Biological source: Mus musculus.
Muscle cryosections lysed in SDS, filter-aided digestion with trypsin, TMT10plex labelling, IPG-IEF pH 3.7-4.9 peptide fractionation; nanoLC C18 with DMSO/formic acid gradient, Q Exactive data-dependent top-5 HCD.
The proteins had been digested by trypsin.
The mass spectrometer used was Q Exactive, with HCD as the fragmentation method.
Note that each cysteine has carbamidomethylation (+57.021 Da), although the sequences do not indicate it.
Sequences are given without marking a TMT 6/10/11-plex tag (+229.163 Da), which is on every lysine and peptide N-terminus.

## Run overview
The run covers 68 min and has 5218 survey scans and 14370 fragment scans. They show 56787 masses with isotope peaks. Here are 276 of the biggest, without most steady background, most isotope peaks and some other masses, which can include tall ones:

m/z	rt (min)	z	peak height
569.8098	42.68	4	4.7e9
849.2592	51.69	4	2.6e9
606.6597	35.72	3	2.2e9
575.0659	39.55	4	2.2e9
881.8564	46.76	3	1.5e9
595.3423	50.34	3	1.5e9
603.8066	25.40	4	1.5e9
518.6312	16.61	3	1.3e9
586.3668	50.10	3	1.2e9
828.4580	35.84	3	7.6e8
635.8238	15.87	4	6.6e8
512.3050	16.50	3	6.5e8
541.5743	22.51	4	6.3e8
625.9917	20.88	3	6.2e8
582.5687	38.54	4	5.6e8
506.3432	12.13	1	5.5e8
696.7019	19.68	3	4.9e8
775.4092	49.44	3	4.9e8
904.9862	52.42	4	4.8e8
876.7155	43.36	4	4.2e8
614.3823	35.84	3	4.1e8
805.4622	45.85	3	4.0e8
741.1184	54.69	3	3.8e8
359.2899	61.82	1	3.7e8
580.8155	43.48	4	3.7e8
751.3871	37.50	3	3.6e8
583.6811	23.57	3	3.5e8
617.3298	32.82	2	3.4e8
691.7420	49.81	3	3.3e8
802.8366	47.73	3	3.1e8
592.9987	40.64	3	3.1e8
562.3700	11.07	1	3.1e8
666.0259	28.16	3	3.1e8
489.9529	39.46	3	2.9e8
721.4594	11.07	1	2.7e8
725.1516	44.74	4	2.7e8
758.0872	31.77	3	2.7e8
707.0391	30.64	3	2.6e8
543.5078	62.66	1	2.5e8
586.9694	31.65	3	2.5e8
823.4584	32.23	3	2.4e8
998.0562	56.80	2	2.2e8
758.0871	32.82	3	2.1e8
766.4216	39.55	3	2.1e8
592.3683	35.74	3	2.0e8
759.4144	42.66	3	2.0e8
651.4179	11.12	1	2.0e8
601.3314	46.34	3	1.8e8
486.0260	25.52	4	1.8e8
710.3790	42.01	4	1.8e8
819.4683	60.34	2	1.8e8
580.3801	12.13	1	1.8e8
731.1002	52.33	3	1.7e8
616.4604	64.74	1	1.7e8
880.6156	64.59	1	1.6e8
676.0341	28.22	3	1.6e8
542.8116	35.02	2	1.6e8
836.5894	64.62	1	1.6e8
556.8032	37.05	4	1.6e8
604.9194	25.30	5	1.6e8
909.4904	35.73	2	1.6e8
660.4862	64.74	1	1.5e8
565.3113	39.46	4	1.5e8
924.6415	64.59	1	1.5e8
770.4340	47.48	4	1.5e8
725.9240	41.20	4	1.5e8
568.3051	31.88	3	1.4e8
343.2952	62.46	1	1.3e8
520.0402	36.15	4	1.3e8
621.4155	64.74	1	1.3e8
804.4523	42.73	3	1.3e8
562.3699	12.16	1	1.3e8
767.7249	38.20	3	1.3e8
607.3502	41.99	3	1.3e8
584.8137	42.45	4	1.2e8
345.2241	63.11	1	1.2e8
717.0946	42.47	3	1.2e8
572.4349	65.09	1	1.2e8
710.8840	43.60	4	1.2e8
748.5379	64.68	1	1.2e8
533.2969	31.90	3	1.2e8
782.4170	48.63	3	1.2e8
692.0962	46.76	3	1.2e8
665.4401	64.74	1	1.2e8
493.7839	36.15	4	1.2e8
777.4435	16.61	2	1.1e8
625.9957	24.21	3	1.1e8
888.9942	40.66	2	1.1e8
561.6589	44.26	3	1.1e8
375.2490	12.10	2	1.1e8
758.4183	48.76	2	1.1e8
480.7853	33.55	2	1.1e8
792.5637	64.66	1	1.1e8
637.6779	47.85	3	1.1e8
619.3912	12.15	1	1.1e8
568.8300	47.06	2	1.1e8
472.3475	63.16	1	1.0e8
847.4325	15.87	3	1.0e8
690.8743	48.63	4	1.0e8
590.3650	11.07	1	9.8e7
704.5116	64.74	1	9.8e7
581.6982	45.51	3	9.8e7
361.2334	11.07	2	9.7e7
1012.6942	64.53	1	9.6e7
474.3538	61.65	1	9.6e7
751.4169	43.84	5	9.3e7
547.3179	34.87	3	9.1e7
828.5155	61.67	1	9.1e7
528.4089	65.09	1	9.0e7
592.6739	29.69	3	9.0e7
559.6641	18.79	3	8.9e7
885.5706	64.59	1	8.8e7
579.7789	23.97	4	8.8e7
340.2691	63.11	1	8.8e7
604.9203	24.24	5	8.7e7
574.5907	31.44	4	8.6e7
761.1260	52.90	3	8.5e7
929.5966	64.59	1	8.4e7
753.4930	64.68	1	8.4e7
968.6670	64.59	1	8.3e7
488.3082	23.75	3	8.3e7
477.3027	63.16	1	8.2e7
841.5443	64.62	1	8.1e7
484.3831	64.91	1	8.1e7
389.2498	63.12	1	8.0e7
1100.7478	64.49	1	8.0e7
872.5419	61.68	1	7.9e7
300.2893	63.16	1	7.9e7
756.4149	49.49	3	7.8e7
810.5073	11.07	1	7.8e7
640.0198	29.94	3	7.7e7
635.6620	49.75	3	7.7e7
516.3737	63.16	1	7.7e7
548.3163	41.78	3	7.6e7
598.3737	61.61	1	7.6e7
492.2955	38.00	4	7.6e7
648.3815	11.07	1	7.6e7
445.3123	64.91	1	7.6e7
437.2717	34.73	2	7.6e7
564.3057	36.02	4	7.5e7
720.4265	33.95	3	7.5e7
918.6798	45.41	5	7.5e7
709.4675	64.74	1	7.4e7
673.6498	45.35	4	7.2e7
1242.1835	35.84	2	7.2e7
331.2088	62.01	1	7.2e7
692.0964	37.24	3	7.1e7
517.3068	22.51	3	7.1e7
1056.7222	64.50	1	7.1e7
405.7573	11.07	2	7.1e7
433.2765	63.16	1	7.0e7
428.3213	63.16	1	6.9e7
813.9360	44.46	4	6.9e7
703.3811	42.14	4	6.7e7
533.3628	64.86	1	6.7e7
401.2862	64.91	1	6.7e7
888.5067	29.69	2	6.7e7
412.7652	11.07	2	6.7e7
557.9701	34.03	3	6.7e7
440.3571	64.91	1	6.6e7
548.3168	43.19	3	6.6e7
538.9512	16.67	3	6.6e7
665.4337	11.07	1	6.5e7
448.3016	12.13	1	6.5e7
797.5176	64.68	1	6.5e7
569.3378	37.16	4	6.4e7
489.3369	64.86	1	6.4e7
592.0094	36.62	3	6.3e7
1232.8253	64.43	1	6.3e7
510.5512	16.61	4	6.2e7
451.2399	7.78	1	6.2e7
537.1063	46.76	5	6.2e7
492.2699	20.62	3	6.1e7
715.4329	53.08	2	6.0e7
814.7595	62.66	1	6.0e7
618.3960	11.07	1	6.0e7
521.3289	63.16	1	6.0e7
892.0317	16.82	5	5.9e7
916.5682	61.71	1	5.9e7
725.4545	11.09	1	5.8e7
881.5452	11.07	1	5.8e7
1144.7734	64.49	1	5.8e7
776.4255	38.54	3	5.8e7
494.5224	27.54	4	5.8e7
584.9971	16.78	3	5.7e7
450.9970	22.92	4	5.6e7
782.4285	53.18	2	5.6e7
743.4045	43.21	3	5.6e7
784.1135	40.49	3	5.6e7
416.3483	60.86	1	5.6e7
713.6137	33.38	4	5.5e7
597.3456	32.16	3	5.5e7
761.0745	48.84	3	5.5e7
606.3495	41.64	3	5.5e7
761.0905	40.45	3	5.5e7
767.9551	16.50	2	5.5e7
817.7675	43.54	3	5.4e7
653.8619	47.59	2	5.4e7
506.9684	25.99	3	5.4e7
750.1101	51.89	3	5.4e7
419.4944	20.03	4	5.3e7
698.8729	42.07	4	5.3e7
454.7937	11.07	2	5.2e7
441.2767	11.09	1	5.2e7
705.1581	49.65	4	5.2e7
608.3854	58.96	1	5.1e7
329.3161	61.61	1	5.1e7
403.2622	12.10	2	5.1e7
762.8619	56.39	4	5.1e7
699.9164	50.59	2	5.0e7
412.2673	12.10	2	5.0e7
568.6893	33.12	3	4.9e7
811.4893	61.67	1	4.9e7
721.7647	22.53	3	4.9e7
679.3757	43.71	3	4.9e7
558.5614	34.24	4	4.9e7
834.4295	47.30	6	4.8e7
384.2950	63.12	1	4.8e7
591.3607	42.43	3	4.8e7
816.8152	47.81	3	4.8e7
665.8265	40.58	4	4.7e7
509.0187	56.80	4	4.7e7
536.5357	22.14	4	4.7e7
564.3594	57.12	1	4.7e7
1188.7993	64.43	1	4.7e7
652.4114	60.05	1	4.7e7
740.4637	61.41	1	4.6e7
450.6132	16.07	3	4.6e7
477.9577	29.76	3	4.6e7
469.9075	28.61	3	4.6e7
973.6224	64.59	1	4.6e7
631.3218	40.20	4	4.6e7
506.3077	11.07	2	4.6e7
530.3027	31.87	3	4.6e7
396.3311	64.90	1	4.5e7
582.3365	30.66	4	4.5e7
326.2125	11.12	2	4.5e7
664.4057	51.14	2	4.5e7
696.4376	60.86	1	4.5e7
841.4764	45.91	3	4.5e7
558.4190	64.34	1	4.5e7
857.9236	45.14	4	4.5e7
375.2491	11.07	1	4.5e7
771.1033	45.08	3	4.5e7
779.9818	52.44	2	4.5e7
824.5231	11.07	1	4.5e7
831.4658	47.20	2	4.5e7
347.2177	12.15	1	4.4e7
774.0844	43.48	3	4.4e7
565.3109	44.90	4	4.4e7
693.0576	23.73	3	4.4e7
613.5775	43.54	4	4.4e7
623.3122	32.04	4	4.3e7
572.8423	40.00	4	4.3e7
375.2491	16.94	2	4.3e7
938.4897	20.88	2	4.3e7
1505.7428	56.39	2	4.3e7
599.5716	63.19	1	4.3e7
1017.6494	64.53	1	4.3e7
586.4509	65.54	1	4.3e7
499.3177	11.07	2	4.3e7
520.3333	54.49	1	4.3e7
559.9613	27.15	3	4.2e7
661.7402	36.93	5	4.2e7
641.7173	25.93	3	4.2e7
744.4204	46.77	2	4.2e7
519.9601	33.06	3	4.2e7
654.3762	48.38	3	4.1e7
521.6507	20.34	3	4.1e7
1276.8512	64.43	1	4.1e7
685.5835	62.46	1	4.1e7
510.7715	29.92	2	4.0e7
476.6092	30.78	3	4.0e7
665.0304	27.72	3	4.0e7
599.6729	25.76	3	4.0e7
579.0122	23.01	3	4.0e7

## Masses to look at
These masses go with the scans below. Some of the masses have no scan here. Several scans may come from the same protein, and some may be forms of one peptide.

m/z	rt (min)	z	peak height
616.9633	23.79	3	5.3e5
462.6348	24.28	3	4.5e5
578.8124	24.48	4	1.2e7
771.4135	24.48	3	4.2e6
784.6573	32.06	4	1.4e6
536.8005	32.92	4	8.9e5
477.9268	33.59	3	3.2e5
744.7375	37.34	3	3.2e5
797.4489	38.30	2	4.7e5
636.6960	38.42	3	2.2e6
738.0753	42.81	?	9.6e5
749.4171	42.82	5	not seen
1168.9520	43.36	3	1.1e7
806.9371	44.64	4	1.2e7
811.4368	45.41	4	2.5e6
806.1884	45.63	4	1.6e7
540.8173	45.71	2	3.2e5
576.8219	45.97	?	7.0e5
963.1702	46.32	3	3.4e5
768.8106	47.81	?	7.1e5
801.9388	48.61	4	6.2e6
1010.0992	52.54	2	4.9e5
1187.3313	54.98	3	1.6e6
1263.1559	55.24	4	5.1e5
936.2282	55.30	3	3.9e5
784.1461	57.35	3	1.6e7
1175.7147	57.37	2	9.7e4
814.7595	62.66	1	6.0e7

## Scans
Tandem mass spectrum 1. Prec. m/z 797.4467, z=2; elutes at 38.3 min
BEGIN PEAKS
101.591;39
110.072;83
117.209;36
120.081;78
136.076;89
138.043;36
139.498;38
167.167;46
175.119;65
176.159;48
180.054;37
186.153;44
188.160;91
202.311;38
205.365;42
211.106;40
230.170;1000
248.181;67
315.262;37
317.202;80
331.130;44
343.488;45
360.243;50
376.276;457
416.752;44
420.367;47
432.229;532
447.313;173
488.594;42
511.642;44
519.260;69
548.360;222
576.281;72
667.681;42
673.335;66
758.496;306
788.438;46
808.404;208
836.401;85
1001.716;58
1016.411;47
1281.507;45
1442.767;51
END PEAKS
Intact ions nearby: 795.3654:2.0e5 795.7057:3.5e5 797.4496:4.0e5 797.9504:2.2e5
Peptide matches:
  SDSGPYPLTAK | 99%
From: Titin (Ttn, A2ASS6)
Assignments:
376.28: y1+
447.31: y2+
548.36: y3+
758.50: y5+
317.20: b1+
432.23: b2+
519.26: b3+
576.28: b4+
673.34: b5+
836.40: b6+
808.40: a6+
788.44: p-H2O++
136.08: imm(Y)
230.17: cleaved tag

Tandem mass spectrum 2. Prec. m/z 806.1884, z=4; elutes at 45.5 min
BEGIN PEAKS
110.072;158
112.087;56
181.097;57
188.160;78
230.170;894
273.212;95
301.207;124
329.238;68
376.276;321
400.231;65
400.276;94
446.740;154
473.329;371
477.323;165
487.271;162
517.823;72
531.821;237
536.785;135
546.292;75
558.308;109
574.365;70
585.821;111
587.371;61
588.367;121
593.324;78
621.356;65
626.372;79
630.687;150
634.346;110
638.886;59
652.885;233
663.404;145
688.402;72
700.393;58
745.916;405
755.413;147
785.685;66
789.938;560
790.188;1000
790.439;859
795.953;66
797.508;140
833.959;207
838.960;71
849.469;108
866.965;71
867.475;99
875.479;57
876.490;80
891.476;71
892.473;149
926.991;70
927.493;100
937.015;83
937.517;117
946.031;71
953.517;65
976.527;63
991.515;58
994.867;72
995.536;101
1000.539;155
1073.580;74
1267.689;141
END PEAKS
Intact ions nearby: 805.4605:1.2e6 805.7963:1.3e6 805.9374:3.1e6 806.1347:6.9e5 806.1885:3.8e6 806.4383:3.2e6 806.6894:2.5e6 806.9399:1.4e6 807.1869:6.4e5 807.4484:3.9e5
Peptide matches:
  AGEAFKLEADVSGRPPPTM(ox)EWTK as its M+1 isotope | 75%
  AGEAFKLEADVSGRPP(ox)PTMEWTK as its M+1 isotope | 5%
  AGEAFKLEADVSGRPPP(ox)TMEWTK as its M+1 isotope | 5%
  AGEAFKLEADVSGRP(ox)PPTMEWTK as its M+1 isotope | 5%
From: Titin (Ttn, A2ASS6)
Assignments for the first candidate:
376.28: y1+
477.32: y2+
663.40: y3+
301.21: b1+
487.27: b3+
558.31: b4+
531.82: b6++
588.37: b7++
652.89: b8++
688.40: b9++
745.92: b10++
838.96: b12++
867.48: b13++
630.69: b14+++
875.48: y5-CH4SO+
976.53: y6-CH4SO+
1073.58: y7-CH4SO+
1267.69: y9-CH4SO+
937.02: b14-NH3++
273.21: a1+
789.94: p-CH4SO++++
400.23: int(VSGR)
112.09: imm(R-NH3)
230.17: cleaved tag
790.19: p-CH4SO++++ isotope
790.44: p-CH4SO++++ 2nd isotope
876.49: y5-CH4SO+ isotope
937.52: b14-NH3++ isotope

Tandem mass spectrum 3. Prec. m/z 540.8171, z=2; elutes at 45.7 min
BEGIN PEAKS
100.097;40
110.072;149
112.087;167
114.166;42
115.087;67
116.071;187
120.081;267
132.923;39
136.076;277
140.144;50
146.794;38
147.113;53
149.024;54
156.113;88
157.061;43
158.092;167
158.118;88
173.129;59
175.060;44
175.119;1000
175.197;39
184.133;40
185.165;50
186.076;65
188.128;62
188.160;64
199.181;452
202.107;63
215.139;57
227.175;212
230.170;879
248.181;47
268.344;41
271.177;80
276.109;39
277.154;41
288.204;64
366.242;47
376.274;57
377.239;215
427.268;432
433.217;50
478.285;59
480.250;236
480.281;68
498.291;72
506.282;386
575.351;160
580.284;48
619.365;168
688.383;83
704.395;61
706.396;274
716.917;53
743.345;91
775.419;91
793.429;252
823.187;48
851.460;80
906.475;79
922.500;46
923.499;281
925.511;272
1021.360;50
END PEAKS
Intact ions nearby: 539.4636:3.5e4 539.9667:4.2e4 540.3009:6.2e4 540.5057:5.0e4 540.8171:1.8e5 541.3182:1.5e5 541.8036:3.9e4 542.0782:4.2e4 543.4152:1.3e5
Peptide matches:
  FELSSLR | 99%
From: Titin (Ttn, A2ASS6)
Assignments:
175.12: y1+
288.20: y2+
575.35: y5+
704.40: y6+
377.24: b1+
506.28: b2+
619.37: b3+
706.40: b4+
793.43: b5+
158.09: y1-NH3+
271.18: y2-NH3+
688.38: b4-H2O+
775.42: b5-H2O+
478.29: a2+
112.09: imm(R-NH3)
120.08: imm(F)
230.17: cleaved tag

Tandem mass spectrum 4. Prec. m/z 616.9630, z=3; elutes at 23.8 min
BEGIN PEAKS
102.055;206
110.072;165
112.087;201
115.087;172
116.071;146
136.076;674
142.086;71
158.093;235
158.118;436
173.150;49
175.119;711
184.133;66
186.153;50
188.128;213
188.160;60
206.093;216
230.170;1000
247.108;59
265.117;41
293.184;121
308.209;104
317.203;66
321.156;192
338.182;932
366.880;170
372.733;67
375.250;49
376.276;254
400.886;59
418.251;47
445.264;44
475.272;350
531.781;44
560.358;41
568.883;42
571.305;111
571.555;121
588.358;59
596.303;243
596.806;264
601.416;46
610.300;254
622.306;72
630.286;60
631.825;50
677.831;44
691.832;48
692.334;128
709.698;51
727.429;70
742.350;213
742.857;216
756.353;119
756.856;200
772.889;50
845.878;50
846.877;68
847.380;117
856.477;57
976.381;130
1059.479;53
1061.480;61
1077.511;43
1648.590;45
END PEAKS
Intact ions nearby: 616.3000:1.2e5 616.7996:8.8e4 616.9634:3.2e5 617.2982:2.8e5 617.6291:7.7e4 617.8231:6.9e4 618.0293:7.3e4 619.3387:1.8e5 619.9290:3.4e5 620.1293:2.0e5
Peptide matches:
  STGLREGCEYEYR | 99%
From: Titin (Ttn, A2ASS6)
Assignments:
175.12: y1+
338.18: y2+
630.29: y4+
976.38: y7+
317.20: b1+
418.25: b2+
475.27: b3+
588.36: b4+
372.73: b5++
610.30: b9++
691.83: b10++
756.35: b11++
158.09: y1-NH3+
321.16: y2-NH3+
727.43: b5-NH3+
856.48: b6-NH3+
560.36: a4+
102.06: imm(E)
112.09: imm(R-NH3)
136.08: imm(Y)
230.17: cleaved tag
756.86: b11++ isotope

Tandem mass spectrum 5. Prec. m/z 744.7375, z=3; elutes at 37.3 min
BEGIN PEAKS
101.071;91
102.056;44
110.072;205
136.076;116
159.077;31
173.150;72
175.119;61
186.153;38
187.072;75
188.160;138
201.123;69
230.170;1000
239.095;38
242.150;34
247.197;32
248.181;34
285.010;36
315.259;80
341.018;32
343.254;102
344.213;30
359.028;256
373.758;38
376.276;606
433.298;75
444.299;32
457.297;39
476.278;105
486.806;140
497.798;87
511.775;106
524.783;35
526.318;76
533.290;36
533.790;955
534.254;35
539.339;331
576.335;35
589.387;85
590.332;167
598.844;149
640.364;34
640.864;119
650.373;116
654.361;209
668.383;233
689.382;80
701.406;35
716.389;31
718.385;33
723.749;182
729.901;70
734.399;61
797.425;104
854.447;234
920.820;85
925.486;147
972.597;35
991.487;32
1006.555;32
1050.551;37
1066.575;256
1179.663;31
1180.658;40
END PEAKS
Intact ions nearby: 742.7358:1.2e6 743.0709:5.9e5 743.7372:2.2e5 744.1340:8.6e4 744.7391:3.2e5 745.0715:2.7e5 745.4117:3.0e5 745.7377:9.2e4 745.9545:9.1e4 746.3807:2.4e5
Peptide matches:
  TRYTVTDLQAGEEYK | 99%
From: Titin (Ttn, A2ASS6)
Assignments:
376.28: y1+
539.34: y2+
668.38: y3+
797.43: y4+
854.45: y5+
925.49: y6+
476.28: b6++
1066.58: b7+
533.79: b7++
1179.66: b8+
590.33: b8++
654.36: b9++
718.39: b11++
650.37: y3-H2O+
734.40: b4-NH3+
524.78: b7-H2O++
159.08: int(GE-CO)
187.07: int(GE)
201.12: int(TV)
242.15: int(LQ)
101.07: imm(Q)
102.06: imm(E)
136.08: imm(Y)
230.17: cleaved tag
1180.66: b8+ isotope

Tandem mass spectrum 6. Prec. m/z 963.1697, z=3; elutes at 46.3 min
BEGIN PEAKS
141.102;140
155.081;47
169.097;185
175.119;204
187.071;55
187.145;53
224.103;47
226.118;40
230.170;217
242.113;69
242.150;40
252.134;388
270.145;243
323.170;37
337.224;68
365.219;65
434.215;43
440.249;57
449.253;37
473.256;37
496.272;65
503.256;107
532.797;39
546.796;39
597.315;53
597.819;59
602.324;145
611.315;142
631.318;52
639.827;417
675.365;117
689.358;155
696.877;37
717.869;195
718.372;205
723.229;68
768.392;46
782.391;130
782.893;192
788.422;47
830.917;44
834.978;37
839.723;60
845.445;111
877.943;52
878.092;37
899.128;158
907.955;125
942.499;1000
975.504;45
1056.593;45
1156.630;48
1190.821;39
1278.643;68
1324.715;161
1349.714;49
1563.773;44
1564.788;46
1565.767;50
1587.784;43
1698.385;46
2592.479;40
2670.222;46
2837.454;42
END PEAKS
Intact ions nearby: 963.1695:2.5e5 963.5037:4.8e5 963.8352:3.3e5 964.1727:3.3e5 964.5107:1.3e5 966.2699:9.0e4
Peptide matches:
  RICAFNTEGVGEPATIPGSVVAQER | 99%
From: Titin (Ttn, A2ASS6)
Assignments:
175.12: y1+
503.26: y4+
252.13: y4++
602.32: y5+
788.42: y7+
845.45: y8+
942.50: y9+
1156.63: y11+
1324.72: y13+
496.27: b6++
546.80: b7++
611.32: b8++
1278.64: b9+
639.83: b9++
689.36: b10++
717.87: b11++
1563.77: b12+
782.39: b12++
830.92: b13++
718.37: y14-H2O++
631.32: b9-NH3++
907.96: b15-H2O++
141.10: int(PA-CO)
155.08: int(PG)
169.10: int(PA)
187.07: int(EG)
224.10: int(PGS-H2O)
242.11: int(PGS)
270.15: int(PAT)
440.25: int(PGSVV)
230.17: cleaved tag
782.89: b12++ isotope
1564.79: b12+ isotope

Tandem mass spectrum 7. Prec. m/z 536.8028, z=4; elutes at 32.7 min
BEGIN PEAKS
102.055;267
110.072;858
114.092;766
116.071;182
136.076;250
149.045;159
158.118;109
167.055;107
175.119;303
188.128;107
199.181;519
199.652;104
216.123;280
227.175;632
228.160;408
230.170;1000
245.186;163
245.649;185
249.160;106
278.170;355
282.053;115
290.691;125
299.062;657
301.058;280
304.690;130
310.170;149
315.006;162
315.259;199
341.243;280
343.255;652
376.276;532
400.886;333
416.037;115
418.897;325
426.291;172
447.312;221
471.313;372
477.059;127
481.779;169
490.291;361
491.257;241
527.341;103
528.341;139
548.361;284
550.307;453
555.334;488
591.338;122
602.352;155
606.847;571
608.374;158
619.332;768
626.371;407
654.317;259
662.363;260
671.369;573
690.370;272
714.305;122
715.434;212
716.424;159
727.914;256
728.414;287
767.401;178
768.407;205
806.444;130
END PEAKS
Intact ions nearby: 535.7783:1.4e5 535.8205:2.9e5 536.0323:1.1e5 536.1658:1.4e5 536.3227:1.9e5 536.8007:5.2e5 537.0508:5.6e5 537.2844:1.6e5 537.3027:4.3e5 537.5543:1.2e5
Peptide matches:
  IM(ox)EAIELHREETAK | 99%
From: WD repeat-containing protein 3 (Wdr3, Q8BHB4)
Assignments:
376.28: y1+
447.31: y2+
548.36: y3+
806.44: y5+
481.78: y6++
550.31: y7++
606.85: y8++
671.37: y9++
727.91: y10++
343.26: b1+
490.29: b2+
619.33: b3+
690.37: b4+
662.36: y9-H2O++
426.29: b2-CH4SO+
555.33: b3-CH4SO+
626.37: b4-CH4SO+
315.26: a1+
591.34: a3+
102.06: imm(E)
110.07: imm(H)
230.17: cleaved tag
728.41: y10++ isotope

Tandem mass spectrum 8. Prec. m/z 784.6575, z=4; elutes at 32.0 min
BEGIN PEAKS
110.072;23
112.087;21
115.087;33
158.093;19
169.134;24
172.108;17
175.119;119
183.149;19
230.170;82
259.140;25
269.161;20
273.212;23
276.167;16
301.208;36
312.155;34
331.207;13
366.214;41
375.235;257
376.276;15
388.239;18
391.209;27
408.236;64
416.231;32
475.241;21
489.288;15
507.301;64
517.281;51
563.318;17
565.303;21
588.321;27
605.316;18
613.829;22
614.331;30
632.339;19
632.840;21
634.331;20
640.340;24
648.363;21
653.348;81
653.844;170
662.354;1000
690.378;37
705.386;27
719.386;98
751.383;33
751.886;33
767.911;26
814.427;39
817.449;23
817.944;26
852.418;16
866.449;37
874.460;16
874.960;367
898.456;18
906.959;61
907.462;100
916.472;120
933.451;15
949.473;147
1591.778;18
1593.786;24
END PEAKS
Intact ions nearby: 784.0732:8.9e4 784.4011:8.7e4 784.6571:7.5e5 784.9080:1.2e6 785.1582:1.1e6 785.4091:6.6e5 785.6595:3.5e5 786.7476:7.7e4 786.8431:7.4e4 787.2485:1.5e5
Peptide matches:
  ASEASRPIM(ox)AQNPVDPPGRPEVTDVTR | 99%
From: Titin (Ttn, A2ASS6)
Assignments:
175.12: y1+
276.17: y2+
375.24: y3+
690.38: y6+
916.47: y8+
565.30: y10++
613.83: y11++
662.35: y12++
301.21: b1+
388.24: b2+
517.28: b3+
588.32: b4+
416.23: b6++
751.38: b12++
906.96: b15++
158.09: y1-NH3+
259.14: y2-NH3+
898.46: y8-H2O+
605.32: y11-NH3++
653.35: y12-H2O++
653.84: y12-NH3++
814.43: b6-NH3+
273.21: a1+
489.29: a3+
312.16: int(PVD)
408.24: int(PPGR)
634.33: int(PPGRPE)
112.09: imm(R-NH3)
230.17: cleaved tag
614.33: y11++ isotope
751.89: b12++ isotope
907.46: b15++ isotope

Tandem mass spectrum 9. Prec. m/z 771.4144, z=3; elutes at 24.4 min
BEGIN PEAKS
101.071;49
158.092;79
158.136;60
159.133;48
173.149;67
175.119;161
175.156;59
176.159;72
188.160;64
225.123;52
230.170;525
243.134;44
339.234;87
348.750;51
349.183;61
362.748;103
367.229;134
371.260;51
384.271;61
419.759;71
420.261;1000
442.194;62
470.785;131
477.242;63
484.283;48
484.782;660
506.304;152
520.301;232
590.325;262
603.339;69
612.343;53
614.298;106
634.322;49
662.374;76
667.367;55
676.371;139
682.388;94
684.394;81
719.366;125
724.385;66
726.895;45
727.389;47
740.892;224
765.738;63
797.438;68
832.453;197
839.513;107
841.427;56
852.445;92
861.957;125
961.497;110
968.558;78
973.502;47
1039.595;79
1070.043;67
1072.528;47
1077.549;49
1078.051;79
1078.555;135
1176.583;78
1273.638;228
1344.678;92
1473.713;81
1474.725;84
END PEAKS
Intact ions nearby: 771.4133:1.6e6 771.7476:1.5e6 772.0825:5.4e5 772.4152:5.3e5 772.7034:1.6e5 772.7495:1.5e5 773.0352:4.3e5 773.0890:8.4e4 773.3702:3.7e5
Peptide matches:
  HKDEAPSQELELQSSR | 99%
From: Supervillin (Svil, Q8K4L3)
Assignments:
175.12: y1+
349.18: y3+
477.24: y4+
590.33: y5+
719.37: y6+
832.45: y7+
961.50: y8+
1176.58: y10+
1273.64: y11+
1344.68: y12+
1473.71: y13+
973.50: y15++
367.23: b1+
362.75: b2++
839.51: b3+
420.26: b3++
968.56: b4+
484.78: b4++
1039.60: b5+
520.30: b5++
612.34: b7++
676.37: b8++
740.89: b9++
797.44: b10++
861.96: b11++
158.09: y1-NH3+
1072.53: y9-NH3+
603.34: b7-H2O++
667.37: b8-H2O++
339.23: a1+
765.74: p-NH3+++
225.12: int(EL-H2O)
243.13: int(EL)
442.19: int(PSQE)
101.07: imm(Q)
230.17: cleaved tag
1474.73: y13+ isotope

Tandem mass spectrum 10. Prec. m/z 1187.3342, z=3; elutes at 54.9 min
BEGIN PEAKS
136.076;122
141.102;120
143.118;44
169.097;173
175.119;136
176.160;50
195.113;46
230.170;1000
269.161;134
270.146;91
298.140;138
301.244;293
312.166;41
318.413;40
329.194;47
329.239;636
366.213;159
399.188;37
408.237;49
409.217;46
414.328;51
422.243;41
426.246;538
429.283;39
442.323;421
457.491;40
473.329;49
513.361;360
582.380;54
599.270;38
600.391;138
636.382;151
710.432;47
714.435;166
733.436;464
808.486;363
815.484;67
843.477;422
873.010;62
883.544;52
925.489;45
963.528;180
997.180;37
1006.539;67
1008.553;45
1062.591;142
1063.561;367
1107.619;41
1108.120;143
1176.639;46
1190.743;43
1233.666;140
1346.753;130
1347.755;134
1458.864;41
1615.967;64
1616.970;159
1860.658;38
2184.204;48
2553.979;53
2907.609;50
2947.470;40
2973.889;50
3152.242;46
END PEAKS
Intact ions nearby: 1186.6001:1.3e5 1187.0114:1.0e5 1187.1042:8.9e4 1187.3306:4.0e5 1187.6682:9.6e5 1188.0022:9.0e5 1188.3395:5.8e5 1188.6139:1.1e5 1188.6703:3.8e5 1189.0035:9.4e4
Peptide matches:
  VLASNEYGIGLPAETAEPVKVSE(me)PPLPPGR | 90%
From: Titin (Ttn, A2ASS6)
Assignments:
175.12: y1+
329.19: y3+
426.25: y4+
636.38: y6+
733.44: y7+
963.53: y9+
1062.59: y10+
710.43: y11++
1615.97: y13+
808.49: y13++
873.01: y14++
1107.62: y19++
329.24: b1+
442.32: b2+
513.36: b3+
600.39: b4+
714.44: b5+
843.48: b6+
1006.54: b7+
1063.56: b8+
1176.64: b9+
1233.67: b10+
1346.75: b11+
312.17: y3-NH3+
408.24: y4-H2O+
409.22: y4-NH3+
582.38: b4-H2O+
301.24: a1+
414.33: a2+
815.48: a6+
141.10: int(PA-CO)
169.10: int(PA)
195.11: int(PP)
298.14: int(PAE)
399.19: int(PAET)
599.27: int(PAETAE)
883.54: int(PVKVSE(me))
136.08: imm(Y)
230.17: cleaved tag
1347.76: b11+ isotope

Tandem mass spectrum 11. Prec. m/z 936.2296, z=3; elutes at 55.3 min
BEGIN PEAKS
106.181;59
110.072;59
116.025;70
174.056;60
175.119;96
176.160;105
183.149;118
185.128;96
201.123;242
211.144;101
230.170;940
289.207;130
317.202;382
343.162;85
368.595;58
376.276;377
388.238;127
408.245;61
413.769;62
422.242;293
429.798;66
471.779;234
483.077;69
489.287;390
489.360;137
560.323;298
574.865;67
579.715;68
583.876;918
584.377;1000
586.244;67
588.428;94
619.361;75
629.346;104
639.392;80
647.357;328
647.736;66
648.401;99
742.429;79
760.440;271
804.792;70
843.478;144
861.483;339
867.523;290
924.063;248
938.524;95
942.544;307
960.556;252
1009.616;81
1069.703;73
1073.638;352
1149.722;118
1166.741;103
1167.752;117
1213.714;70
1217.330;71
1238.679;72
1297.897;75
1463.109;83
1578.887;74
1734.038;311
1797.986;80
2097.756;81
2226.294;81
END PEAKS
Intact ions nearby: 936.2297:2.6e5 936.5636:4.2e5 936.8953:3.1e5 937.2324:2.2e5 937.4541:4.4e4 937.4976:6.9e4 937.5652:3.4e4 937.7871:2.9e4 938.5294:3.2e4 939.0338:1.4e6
Peptide matches:
  SATASLTVLPLVEEPPREVVLK | 99%
From: Titin (Ttn, A2ASS6)
Assignments:
376.28: y1+
489.36: y2+
588.43: y3+
1069.70: y7+
1166.74: y8+
583.88: y8++
648.40: y9++
1734.04: y13+
867.52: y13++
924.06: y14++
317.20: b1+
388.24: b2+
489.29: b3+
560.32: b4+
647.36: b5+
760.44: b6+
861.48: b7+
960.56: b8+
1073.64: b9+
1149.72: y8-NH3+
574.87: y8-H2O++
639.39: y9-H2O++
629.35: b5-H2O+
742.43: b6-H2O+
843.48: b7-H2O+
942.54: b8-H2O+
289.21: a1+
619.36: a5+
183.15: int(LP-CO)
201.12: int(SL)
211.14: int(LP)
230.17: cleaved tag
584.38: y8++ isotope
1167.75: y8+ isotope

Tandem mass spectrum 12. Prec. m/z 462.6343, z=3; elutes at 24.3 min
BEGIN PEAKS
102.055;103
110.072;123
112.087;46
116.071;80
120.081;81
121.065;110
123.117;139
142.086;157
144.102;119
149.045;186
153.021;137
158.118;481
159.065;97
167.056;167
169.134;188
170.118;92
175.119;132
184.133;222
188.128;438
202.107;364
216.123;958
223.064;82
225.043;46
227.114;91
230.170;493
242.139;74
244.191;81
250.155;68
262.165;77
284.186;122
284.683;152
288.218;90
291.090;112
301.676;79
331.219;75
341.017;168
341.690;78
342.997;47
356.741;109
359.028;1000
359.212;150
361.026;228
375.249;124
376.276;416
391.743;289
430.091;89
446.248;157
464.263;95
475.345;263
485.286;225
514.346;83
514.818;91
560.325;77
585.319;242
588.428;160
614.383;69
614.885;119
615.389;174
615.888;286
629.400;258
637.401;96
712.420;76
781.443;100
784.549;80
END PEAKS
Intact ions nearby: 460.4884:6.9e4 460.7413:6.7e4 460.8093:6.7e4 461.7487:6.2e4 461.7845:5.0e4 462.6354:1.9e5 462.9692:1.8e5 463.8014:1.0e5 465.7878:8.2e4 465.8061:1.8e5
Peptide matches:
  ESRPVIVK | 99%
From: Titin (Ttn, A2ASS6)
Assignments:
376.28: y1+
475.35: y2+
588.43: y3+
784.55: y5+
514.35: y7++
359.21: b1+
446.25: b2+
301.68: b3++
585.32: b3-NH3+
341.69: b4-NH3++
781.44: b5-NH3+
331.22: a1+
102.06: imm(E)
112.09: imm(R-NH3)
230.17: cleaved tag

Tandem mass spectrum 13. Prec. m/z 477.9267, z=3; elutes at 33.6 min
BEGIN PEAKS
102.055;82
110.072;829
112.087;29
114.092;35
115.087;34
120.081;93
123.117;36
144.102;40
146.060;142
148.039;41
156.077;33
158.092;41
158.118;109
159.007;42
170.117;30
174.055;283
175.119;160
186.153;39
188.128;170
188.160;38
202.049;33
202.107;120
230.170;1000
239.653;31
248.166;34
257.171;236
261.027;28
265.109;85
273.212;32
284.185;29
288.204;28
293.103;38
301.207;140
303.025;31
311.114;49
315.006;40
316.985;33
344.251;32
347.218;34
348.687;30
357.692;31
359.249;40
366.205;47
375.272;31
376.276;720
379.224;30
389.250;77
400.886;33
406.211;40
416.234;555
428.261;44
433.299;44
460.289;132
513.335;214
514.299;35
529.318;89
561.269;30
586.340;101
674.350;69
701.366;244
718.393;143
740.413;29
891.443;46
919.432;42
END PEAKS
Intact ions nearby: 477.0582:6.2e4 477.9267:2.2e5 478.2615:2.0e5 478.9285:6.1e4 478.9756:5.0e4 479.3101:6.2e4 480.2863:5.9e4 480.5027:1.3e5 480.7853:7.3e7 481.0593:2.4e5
Peptide matches:
  ADLGDW(diox)HK | 90%
From: Titin (Ttn, A2ASS6)
Assignments:
376.28: y1+
513.34: y2+
257.17: y2++
366.21: y3++
301.21: b1+
416.23: b2+
529.32: b3+
586.34: b4+
701.37: b5+
919.43: b6+
359.25: y1-NH3+
357.69: y3-NH3++
273.21: a1+
891.44: a6+
110.07: imm(H)
230.17: cleaved tag

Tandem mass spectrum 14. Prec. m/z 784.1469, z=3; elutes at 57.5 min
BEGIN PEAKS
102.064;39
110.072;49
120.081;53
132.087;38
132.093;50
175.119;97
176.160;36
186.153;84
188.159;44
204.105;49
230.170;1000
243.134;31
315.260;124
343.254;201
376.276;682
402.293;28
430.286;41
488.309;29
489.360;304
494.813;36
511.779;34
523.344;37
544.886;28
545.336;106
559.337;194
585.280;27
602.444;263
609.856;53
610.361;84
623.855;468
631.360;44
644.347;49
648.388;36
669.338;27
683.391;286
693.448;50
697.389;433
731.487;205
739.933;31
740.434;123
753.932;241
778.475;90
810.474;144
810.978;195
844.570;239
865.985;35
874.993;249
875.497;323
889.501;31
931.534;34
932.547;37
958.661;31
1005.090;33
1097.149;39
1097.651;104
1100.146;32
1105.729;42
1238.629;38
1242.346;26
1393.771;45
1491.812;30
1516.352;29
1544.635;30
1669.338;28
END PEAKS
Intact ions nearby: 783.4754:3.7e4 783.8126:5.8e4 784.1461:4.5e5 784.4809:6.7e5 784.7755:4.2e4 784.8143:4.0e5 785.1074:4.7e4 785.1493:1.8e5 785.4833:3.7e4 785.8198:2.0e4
Peptide matches:
  LSSNKEEFILEILK | 99%
From: Titin (Ttn, A2ASS6)
Assignments:
376.28: y1+
489.36: y2+
602.44: y3+
731.49: y4+
844.57: y5+
343.25: b1+
430.29: b2+
631.36: b4+
494.81: b5++
559.34: b6++
623.86: b7++
1393.77: b8+
697.39: b8++
753.93: b9++
810.47: b10++
874.99: b11++
931.53: b12++
865.99: b11-H2O++
315.26: a1+
402.29: a2+
778.48: p-NH3+++
243.13: int(LE)
120.08: imm(F)
230.17: cleaved tag
810.98: b10++ isotope
875.50: b11++ isotope

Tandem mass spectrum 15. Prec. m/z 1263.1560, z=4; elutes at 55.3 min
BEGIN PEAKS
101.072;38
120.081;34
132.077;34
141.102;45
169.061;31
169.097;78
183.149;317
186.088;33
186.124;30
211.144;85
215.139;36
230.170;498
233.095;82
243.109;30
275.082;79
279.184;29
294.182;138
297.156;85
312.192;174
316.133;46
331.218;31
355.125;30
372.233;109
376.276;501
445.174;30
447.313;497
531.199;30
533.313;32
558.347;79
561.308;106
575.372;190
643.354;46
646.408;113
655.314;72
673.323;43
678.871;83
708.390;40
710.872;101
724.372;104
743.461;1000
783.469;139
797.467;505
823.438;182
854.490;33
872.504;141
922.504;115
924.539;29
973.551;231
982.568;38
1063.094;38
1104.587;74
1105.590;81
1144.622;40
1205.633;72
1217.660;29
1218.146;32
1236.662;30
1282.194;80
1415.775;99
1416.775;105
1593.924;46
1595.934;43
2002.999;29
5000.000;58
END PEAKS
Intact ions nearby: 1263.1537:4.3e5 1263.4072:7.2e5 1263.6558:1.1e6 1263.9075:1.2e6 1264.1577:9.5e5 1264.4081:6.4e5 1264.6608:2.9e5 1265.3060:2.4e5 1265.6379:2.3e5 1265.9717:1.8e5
Peptide matches:
  TTEYVVSNLKPGVNYYFQVSAVNCAGQGEPITMTEPAQAK | 90%
From: Titin (Ttn, A2ASS6)
Assignments:
376.28: y1+
447.31: y2+
575.37: y3+
646.41: y4+
743.46: y5+
372.23: y5++
872.50: y6+
973.55: y7+
1104.59: y8+
1205.63: y9+
1415.78: y11+
708.39: y11++
331.22: b1+
561.31: b3+
724.37: b4+
823.44: b5+
922.50: b6+
1236.66: b9+
1593.92: b10+
797.47: b10++
1217.66: b17++
558.35: y3-NH3+
854.49: y6-H2O+
533.31: a3+
141.10: int(PA-CO)
169.10: int(PA)
183.15: int(PI-CO)
186.09: int(GQ)
211.14: int(PI)
215.14: int(IT)
233.10: int(TM)
243.11: int(GQG)
275.08: int(NC)
294.18: int(PIT-H2O)
297.16: int(PAQ)
312.19: int(PIT)
673.32: int(PITMTE)
101.07: imm(Q)
120.08: imm(F)
230.17: cleaved tag
1105.59: y8+ isotope
1416.78: y11+ isotope

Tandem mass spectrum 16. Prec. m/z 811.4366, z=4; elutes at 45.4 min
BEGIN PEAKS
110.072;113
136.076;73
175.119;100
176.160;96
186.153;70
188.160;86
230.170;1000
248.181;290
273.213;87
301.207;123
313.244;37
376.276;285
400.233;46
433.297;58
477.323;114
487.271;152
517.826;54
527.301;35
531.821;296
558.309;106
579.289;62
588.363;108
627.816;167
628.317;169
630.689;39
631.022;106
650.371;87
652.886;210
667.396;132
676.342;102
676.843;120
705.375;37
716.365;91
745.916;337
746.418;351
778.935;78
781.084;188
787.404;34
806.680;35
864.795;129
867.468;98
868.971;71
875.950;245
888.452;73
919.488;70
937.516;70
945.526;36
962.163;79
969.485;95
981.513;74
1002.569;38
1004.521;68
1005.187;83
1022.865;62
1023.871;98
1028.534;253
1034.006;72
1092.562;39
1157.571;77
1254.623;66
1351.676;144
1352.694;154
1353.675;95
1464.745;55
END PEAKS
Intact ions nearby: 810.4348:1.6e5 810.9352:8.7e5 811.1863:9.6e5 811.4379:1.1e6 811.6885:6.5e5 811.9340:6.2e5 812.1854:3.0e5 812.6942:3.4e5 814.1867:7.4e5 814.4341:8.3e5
Peptide matches:
  AGEAFKLEADVSGRPPPTM(ox)EWTK with a sodium ion in place of a proton (+21.982 Da) (unlocalised) | 65%
  AGEAFKLEADVSGRPPPTMEW(ox)TK plus a sodium ion in place of a proton (+21.982 Da), site not determined | 10%
  AGEAFKLEADVSGRPPP(ox)TMEWTK + a sodium ion in place of a proton (+21.982 Da) (site open) | 5%
  AGEAFKLEADVSGRP(ox)PPTMEWTK + a sodium ion in place of a proton (+21.982 Da) (site open) | 5%
  something unlisted | 15%
From: Titin (Ttn, A2ASS6)
Assignments for the first candidate:
376.28: y1+
477.32: y2+
1353.68: y9+
919.49: y20+++
981.51: y22+++
301.21: b1+
487.27: b3+
558.31: b4+
705.38: b5+
531.82: b6++
588.36: b7++
652.89: b8++
745.92: b10++
867.47: b13++
945.53: b14++
630.69: b14+++
273.21: a1+
400.23: int(VSGR)
230.17: cleaved tag
746.42: b10++ isotope

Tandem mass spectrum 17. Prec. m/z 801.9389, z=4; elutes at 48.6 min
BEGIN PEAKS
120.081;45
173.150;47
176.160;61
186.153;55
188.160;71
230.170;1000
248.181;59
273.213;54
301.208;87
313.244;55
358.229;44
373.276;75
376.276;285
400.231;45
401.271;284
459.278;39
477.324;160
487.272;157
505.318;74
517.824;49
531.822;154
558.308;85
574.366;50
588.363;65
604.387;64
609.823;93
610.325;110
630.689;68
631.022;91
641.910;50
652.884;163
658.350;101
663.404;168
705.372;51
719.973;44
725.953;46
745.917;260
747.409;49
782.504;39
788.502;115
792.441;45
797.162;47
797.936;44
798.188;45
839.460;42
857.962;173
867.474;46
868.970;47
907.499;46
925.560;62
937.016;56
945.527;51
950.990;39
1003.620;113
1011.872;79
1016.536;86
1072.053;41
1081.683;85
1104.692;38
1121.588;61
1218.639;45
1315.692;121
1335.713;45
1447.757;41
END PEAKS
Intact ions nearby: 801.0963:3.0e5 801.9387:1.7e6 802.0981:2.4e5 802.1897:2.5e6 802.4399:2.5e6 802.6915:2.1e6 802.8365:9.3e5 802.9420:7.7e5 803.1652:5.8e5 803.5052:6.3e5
Peptide matches:
  AGEAFKLEADVSGRPPPTMEWTK | 99%
From: Titin (Ttn, A2ASS6)
Assignments:
376.28: y1+
477.32: y2+
663.40: y3+
792.44: y4+
1121.59: y7+
1218.64: y8+
609.82: y8++
1315.69: y9+
658.35: y9++
857.96: y13++
950.99: y15++
1072.05: y17++
301.21: b1+
358.23: b2+
487.27: b3+
558.31: b4+
705.37: b5+
531.82: b6++
588.36: b7++
652.88: b8++
745.92: b10++
867.47: b13++
945.53: b14++
630.69: b14+++
937.02: b14-NH3++
273.21: a1+
459.28: a3+
400.23: int(VSGR)
120.08: imm(F)
230.17: cleaved tag
610.33: y8++ isotope
631.02: b14+++ isotope

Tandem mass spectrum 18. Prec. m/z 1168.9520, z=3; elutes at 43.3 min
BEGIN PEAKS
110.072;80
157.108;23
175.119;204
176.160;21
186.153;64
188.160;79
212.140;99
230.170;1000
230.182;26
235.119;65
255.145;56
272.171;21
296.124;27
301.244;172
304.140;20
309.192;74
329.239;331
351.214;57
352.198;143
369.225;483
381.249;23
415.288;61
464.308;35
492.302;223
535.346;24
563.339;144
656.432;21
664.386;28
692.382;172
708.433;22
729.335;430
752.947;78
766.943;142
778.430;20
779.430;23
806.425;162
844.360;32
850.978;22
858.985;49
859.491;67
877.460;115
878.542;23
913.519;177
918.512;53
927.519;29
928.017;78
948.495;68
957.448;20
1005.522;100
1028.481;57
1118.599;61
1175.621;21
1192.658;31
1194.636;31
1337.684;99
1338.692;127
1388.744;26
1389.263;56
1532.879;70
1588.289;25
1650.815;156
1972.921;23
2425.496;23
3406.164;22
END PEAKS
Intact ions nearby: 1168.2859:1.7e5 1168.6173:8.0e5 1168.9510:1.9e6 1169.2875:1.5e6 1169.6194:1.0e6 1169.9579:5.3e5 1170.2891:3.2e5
Peptide matches:
  VYAENAAGIGKPSHPSEPVLAIDACEPPR as its M+1 isotope | 99%
From: Titin (Ttn, A2ASS6)
Assignments:
175.12: y1+
272.17: y2+
369.23: y3+
729.34: y6+
844.36: y7+
957.45: y8+
1028.48: y9+
1337.68: y12+
1650.82: y15+
1588.29: y28++
329.24: b1+
492.30: b2+
563.34: b3+
692.38: b4+
806.43: b5+
877.46: b6+
948.50: b7+
1005.52: b8+
1118.60: b9+
1175.62: b10+
1532.88: b11+
766.94: b11++
858.99: b13++
927.52: b14++
157.11: y1-H2O+
255.15: y2-NH3+
351.21: y3-H2O+
352.20: y3-NH3+
918.51: b14-H2O++
301.24: a1+
464.31: a2+
535.35: a3+
664.39: a4+
778.43: a5+
235.12: int(HP)
381.25: int(PVLA)
415.29: int(GK)
110.07: imm(H)
230.17: cleaved tag
779.43: a5+ isotope
859.49: b13++ isotope
928.02: b14++ isotope
1338.69: y12+ isotope

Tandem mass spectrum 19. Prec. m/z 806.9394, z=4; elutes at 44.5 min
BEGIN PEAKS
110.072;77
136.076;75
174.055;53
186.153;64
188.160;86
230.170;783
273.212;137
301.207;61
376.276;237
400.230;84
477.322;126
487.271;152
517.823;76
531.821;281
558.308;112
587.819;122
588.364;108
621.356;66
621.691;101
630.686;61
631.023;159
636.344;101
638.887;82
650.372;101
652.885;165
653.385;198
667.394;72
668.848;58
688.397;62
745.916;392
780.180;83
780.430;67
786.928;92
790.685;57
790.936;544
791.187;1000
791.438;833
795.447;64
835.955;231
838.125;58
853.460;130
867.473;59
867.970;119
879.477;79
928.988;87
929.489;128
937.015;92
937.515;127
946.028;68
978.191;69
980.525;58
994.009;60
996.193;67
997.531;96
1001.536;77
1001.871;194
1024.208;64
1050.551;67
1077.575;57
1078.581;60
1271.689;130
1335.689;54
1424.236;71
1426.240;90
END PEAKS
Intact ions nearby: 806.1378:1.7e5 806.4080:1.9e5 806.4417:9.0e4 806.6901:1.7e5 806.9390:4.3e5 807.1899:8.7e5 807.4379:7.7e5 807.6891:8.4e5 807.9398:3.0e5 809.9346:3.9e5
Against scan 17, this peptide measures about 20.00 Da heavier. The peaks in common include that scan's b6++, b7++, b8++, b10++, b13++, b14+++, y1+ and y2+. Moved by the same mass, divided by the ion's charge: scan 17's y9+ to 1335.69, y13++ to 867.97.
Peptide matches:
  AGEAFKLEADVSGRPPPTM(ox)EW(kyn)TK | 65%
  AGEAFKLEADVSGRPPP(ox)TMEW(kyn)TK | 10%
  AGEAFKLEADVSGRP(ox)PPTMEW(kyn)TK | 10%
  AGEAFKLEADVSGRPP(ox)PTMEW(kyn)TK | 10%
From: Titin (Ttn, A2ASS6)
Assignments for the first candidate:
376.28: y1+
477.32: y2+
667.39: y3+
1335.69: y9+
867.97: y13++
301.21: b1+
487.27: b3+
558.31: b4+
531.82: b6++
588.36: b7++
652.89: b8++
688.40: b9++
745.92: b10++
795.45: b11++
867.47: b13++
630.69: b14+++
853.46: b20+++
650.37: y3-NH3+
879.48: y5-CH4SO+
980.53: y6-CH4SO+
1077.58: y7-CH4SO+
1271.69: y9-CH4SO+
835.96: y13-CH4SO++
786.93: b11-NH3++
937.02: b14-NH3++
273.21: a1+
790.94: p-CH4SO++++
400.23: int(VSGR)
230.17: cleaved tag
653.39: b8++ isotope
791.19: p-CH4SO++++ isotope
791.44: p-CH4SO++++ 2nd isotope
937.52: b14-NH3++ isotope
1078.58: y7-CH4SO+ isotope

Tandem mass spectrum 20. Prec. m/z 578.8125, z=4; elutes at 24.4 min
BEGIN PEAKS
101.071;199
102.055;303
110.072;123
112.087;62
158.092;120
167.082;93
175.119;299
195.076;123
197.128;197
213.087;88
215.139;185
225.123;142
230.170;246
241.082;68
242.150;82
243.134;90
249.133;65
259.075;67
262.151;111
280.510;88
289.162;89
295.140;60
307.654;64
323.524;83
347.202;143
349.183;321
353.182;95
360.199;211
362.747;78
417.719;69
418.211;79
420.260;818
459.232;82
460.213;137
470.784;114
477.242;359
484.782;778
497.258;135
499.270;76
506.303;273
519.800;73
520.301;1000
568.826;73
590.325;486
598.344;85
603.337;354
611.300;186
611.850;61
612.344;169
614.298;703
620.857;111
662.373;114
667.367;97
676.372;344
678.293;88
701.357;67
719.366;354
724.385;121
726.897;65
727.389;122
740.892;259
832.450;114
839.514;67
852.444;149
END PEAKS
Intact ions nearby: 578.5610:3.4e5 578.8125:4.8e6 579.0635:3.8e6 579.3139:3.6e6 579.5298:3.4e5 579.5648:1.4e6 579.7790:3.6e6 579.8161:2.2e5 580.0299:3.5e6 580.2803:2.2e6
The same neutral mass as scan 9, in a different charge state and at about the same time. Shared peaks include that scan's b8++, b9++, y1+, y3+, y4+, y5+, y6+ and y7+.
Peptide matches:
  HKDEAPSQELELQSSR | 99%
From: Supervillin (Svil, Q8K4L3)
Assignments:
175.12: y1+
262.15: y2+
349.18: y3+
477.24: y4+
590.33: y5+
719.37: y6+
832.45: y7+
362.75: b2++
839.51: b3+
420.26: b3++
280.51: b3+++
484.78: b4++
323.52: b4+++
520.30: b5++
347.20: b5+++
568.83: b6++
612.34: b7++
676.37: b8++
740.89: b9++
158.09: y1-NH3+
459.23: y4-H2O+
460.21: y4-NH3+
701.36: y6-H2O+
603.34: b7-H2O++
667.37: b8-H2O++
215.14: int(EL-CO)
225.12: int(EL-H2O)
242.15: int(LQ)
243.13: int(EL)
101.07: imm(Q)
102.06: imm(E)
110.07: imm(H)
112.09: imm(R-NH3)
230.17: cleaved tag

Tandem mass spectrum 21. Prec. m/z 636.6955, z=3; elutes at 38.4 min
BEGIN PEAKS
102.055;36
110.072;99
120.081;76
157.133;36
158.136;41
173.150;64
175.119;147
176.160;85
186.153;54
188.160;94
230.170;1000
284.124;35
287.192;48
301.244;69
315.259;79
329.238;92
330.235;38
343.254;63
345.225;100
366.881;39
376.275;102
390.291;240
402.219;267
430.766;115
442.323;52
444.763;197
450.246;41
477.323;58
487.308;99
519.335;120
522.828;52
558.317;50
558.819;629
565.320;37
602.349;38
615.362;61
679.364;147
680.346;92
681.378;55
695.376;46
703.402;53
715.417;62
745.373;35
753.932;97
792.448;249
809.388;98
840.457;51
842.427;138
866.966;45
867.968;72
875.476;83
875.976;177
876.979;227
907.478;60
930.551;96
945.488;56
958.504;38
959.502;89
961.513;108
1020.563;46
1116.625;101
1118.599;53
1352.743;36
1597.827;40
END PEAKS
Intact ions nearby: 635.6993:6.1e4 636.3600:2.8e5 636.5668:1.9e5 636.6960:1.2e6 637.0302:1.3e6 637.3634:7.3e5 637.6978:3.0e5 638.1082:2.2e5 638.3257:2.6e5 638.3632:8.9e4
Peptide matches:
  GDKELDLCE(me)K | 90%
From: Titin (Ttn, A2ASS6)
Assignments:
376.28: y1+
519.34: y2+
679.36: y3+
792.45: y4+
907.48: y5+
1020.56: y6+
753.93: y8++
287.19: b1+
402.22: b2+
444.76: b4++
1116.63: b6+
558.82: b6++
615.36: b7++
695.38: b8++
715.42: int(DKEL)
102.06: imm(E)
230.17: cleaved tag

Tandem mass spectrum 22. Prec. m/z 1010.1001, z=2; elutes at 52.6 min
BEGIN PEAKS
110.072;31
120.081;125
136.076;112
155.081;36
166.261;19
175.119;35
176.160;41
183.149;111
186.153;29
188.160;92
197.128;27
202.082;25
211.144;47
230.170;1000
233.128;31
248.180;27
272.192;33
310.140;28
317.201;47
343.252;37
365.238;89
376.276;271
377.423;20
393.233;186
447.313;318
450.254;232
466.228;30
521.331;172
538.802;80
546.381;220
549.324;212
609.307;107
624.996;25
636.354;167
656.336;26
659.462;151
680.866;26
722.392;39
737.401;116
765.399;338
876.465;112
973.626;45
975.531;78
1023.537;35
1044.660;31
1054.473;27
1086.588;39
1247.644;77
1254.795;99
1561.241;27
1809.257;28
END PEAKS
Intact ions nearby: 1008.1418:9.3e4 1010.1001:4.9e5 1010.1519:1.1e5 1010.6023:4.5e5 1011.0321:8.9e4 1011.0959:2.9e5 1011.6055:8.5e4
Peptide matches:
  YGVSEPLASNIIVAK | 99%
From: Titin (Ttn, A2ASS6)
Assignments:
376.28: y1+
447.31: y2+
546.38: y3+
659.46: y4+
973.63: y7+
1044.66: y8+
1254.80: y10+
393.23: b1+
450.25: b2+
549.32: b3+
636.35: b4+
765.40: b5+
975.53: b7+
1247.64: b10+
365.24: a1+
521.33: a3+
737.40: a5+
183.15: int(PL-CO)
202.08: int(SN)
211.14: int(PL)
136.08: imm(Y)
230.17: cleaved tag

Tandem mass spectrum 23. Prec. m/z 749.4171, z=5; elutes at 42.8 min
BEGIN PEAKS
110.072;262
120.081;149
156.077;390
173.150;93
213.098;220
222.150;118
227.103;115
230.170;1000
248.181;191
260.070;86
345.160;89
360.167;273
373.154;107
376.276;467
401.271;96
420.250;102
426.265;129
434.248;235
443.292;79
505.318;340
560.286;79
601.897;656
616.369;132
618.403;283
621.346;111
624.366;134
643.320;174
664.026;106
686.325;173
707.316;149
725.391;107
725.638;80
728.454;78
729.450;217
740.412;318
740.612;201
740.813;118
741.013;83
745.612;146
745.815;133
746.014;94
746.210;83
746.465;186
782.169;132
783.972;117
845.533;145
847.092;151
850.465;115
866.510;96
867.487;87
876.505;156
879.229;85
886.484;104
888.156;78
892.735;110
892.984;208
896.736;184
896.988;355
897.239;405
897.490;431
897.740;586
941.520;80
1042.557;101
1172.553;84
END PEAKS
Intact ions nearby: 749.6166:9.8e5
Peptide matches:
  GRPTPEITWSKEEGEFTDKVQIEK + a sodium ion in place of a proton (+21.982 Da) (site open) | 40%
  something unlisted | 60%
From: Titin (Ttn, A2ASS6), if the peptide is right
Assignments:
376.28: y1+
505.32: y2+
618.40: y3+
746.47: y4+
845.53: y5+
601.90: y6++
876.51: y11++
888.16: y16+++
443.29: b2+
222.15: b2++
867.49: b6+
434.25: b6++
1042.56: b21+++
728.45: y4-H2O+
426.27: b2-NH3+
624.37: b4-NH3+
850.47: b6-NH3+
745.82: p-H2O^5
746.01: p-NH3^5
120.08: imm(F)
230.17: cleaved tag
746.21: p-NH3^5 isotope

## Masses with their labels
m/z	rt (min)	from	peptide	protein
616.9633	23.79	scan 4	STGLREGCEYEYR	Ttn
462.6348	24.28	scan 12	ESRPVIVK	Ttn
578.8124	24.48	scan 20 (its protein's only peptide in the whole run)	HKDEAPSQELELQSSR	Svil (rests on one peptide)
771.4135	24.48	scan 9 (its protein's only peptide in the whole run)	HKDEAPSQELELQSSR	Svil (rests on one peptide)
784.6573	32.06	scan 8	ASEASRPIM(ox)AQNPVDPPGRPEVTDVTR	Ttn
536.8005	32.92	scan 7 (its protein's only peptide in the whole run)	IM(ox)EAIELHREETAK	Wdr3 (rests on one peptide)
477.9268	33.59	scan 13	ADLGDW(diox)HK	Ttn
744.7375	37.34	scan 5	TRYTVTDLQAGEEYK	Ttn
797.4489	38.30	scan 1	SDSGPYPLTAK	Ttn
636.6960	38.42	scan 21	GDKELDLCE(me)K	Ttn
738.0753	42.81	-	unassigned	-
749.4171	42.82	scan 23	GRPTPEITWSKEEGEFTDKVQIEK, carrying a sodium ion in place of a proton (+21.982 Da) at an undetermined site (only a guess)	Ttn, if the peptide is right
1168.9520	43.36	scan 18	VYAENAAGIGKPSHPSEPVLAIDACEPPR as its M+1 isotope	Ttn
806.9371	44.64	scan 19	AGEAFKLEADVSGRPPPTM(ox)EW(kyn)TK (site uncertain)	Ttn
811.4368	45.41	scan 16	AGEAFKLEADVSGRPPPTM(ox)EWTK with a sodium ion in place of a proton (+21.982 Da); the site is not settled (site uncertain)	Ttn
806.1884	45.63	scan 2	AGEAFKLEADVSGRPPPTM(ox)EWTK as its M+1 isotope (site uncertain)	Ttn
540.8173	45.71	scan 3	FELSSLR	Ttn
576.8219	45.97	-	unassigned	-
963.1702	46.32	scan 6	RICAFNTEGVGEPATIPGSVVAQER	Ttn
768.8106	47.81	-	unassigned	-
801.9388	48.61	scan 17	AGEAFKLEADVSGRPPPTMEWTK	Ttn
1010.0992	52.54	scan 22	YGVSEPLASNIIVAK	Ttn
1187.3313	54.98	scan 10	VLASNEYGIGLPAETAEPVKVSE(me)PPLPPGR	Ttn
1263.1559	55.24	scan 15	TTEYVVSNLKPGVNYYFQVSAVNCAGQGEPITMTEPAQAK	Ttn
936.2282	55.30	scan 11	SATASLTVLPLVEEPPREVVLK	Ttn
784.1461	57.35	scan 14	LSSNKEEFILEILK	Ttn
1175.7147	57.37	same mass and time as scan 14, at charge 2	LSSNKEEFILEILK	Ttn
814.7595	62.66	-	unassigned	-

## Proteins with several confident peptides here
- Scans 1, 2, 3, 4, 5, 6, 8, 10, 11, 12, 13, 14, 15, 16, 17, 18, 19, 21 and 22: 16 peptides of Titin (Ttn, A2ASS6). These scans cover residues 22839-22846, 22920-22930, 23264-23286, 26866-26890, 27061-27090, 27833-27845, 28533-28561, 29013-29052, 29526-29540, 30084-30091, 30100-30114, 30715-30741, 30873-30882, 33924-33930, 34689-34702 and 35005-35026 of its 35213 residues. Scan 23 may belong here too.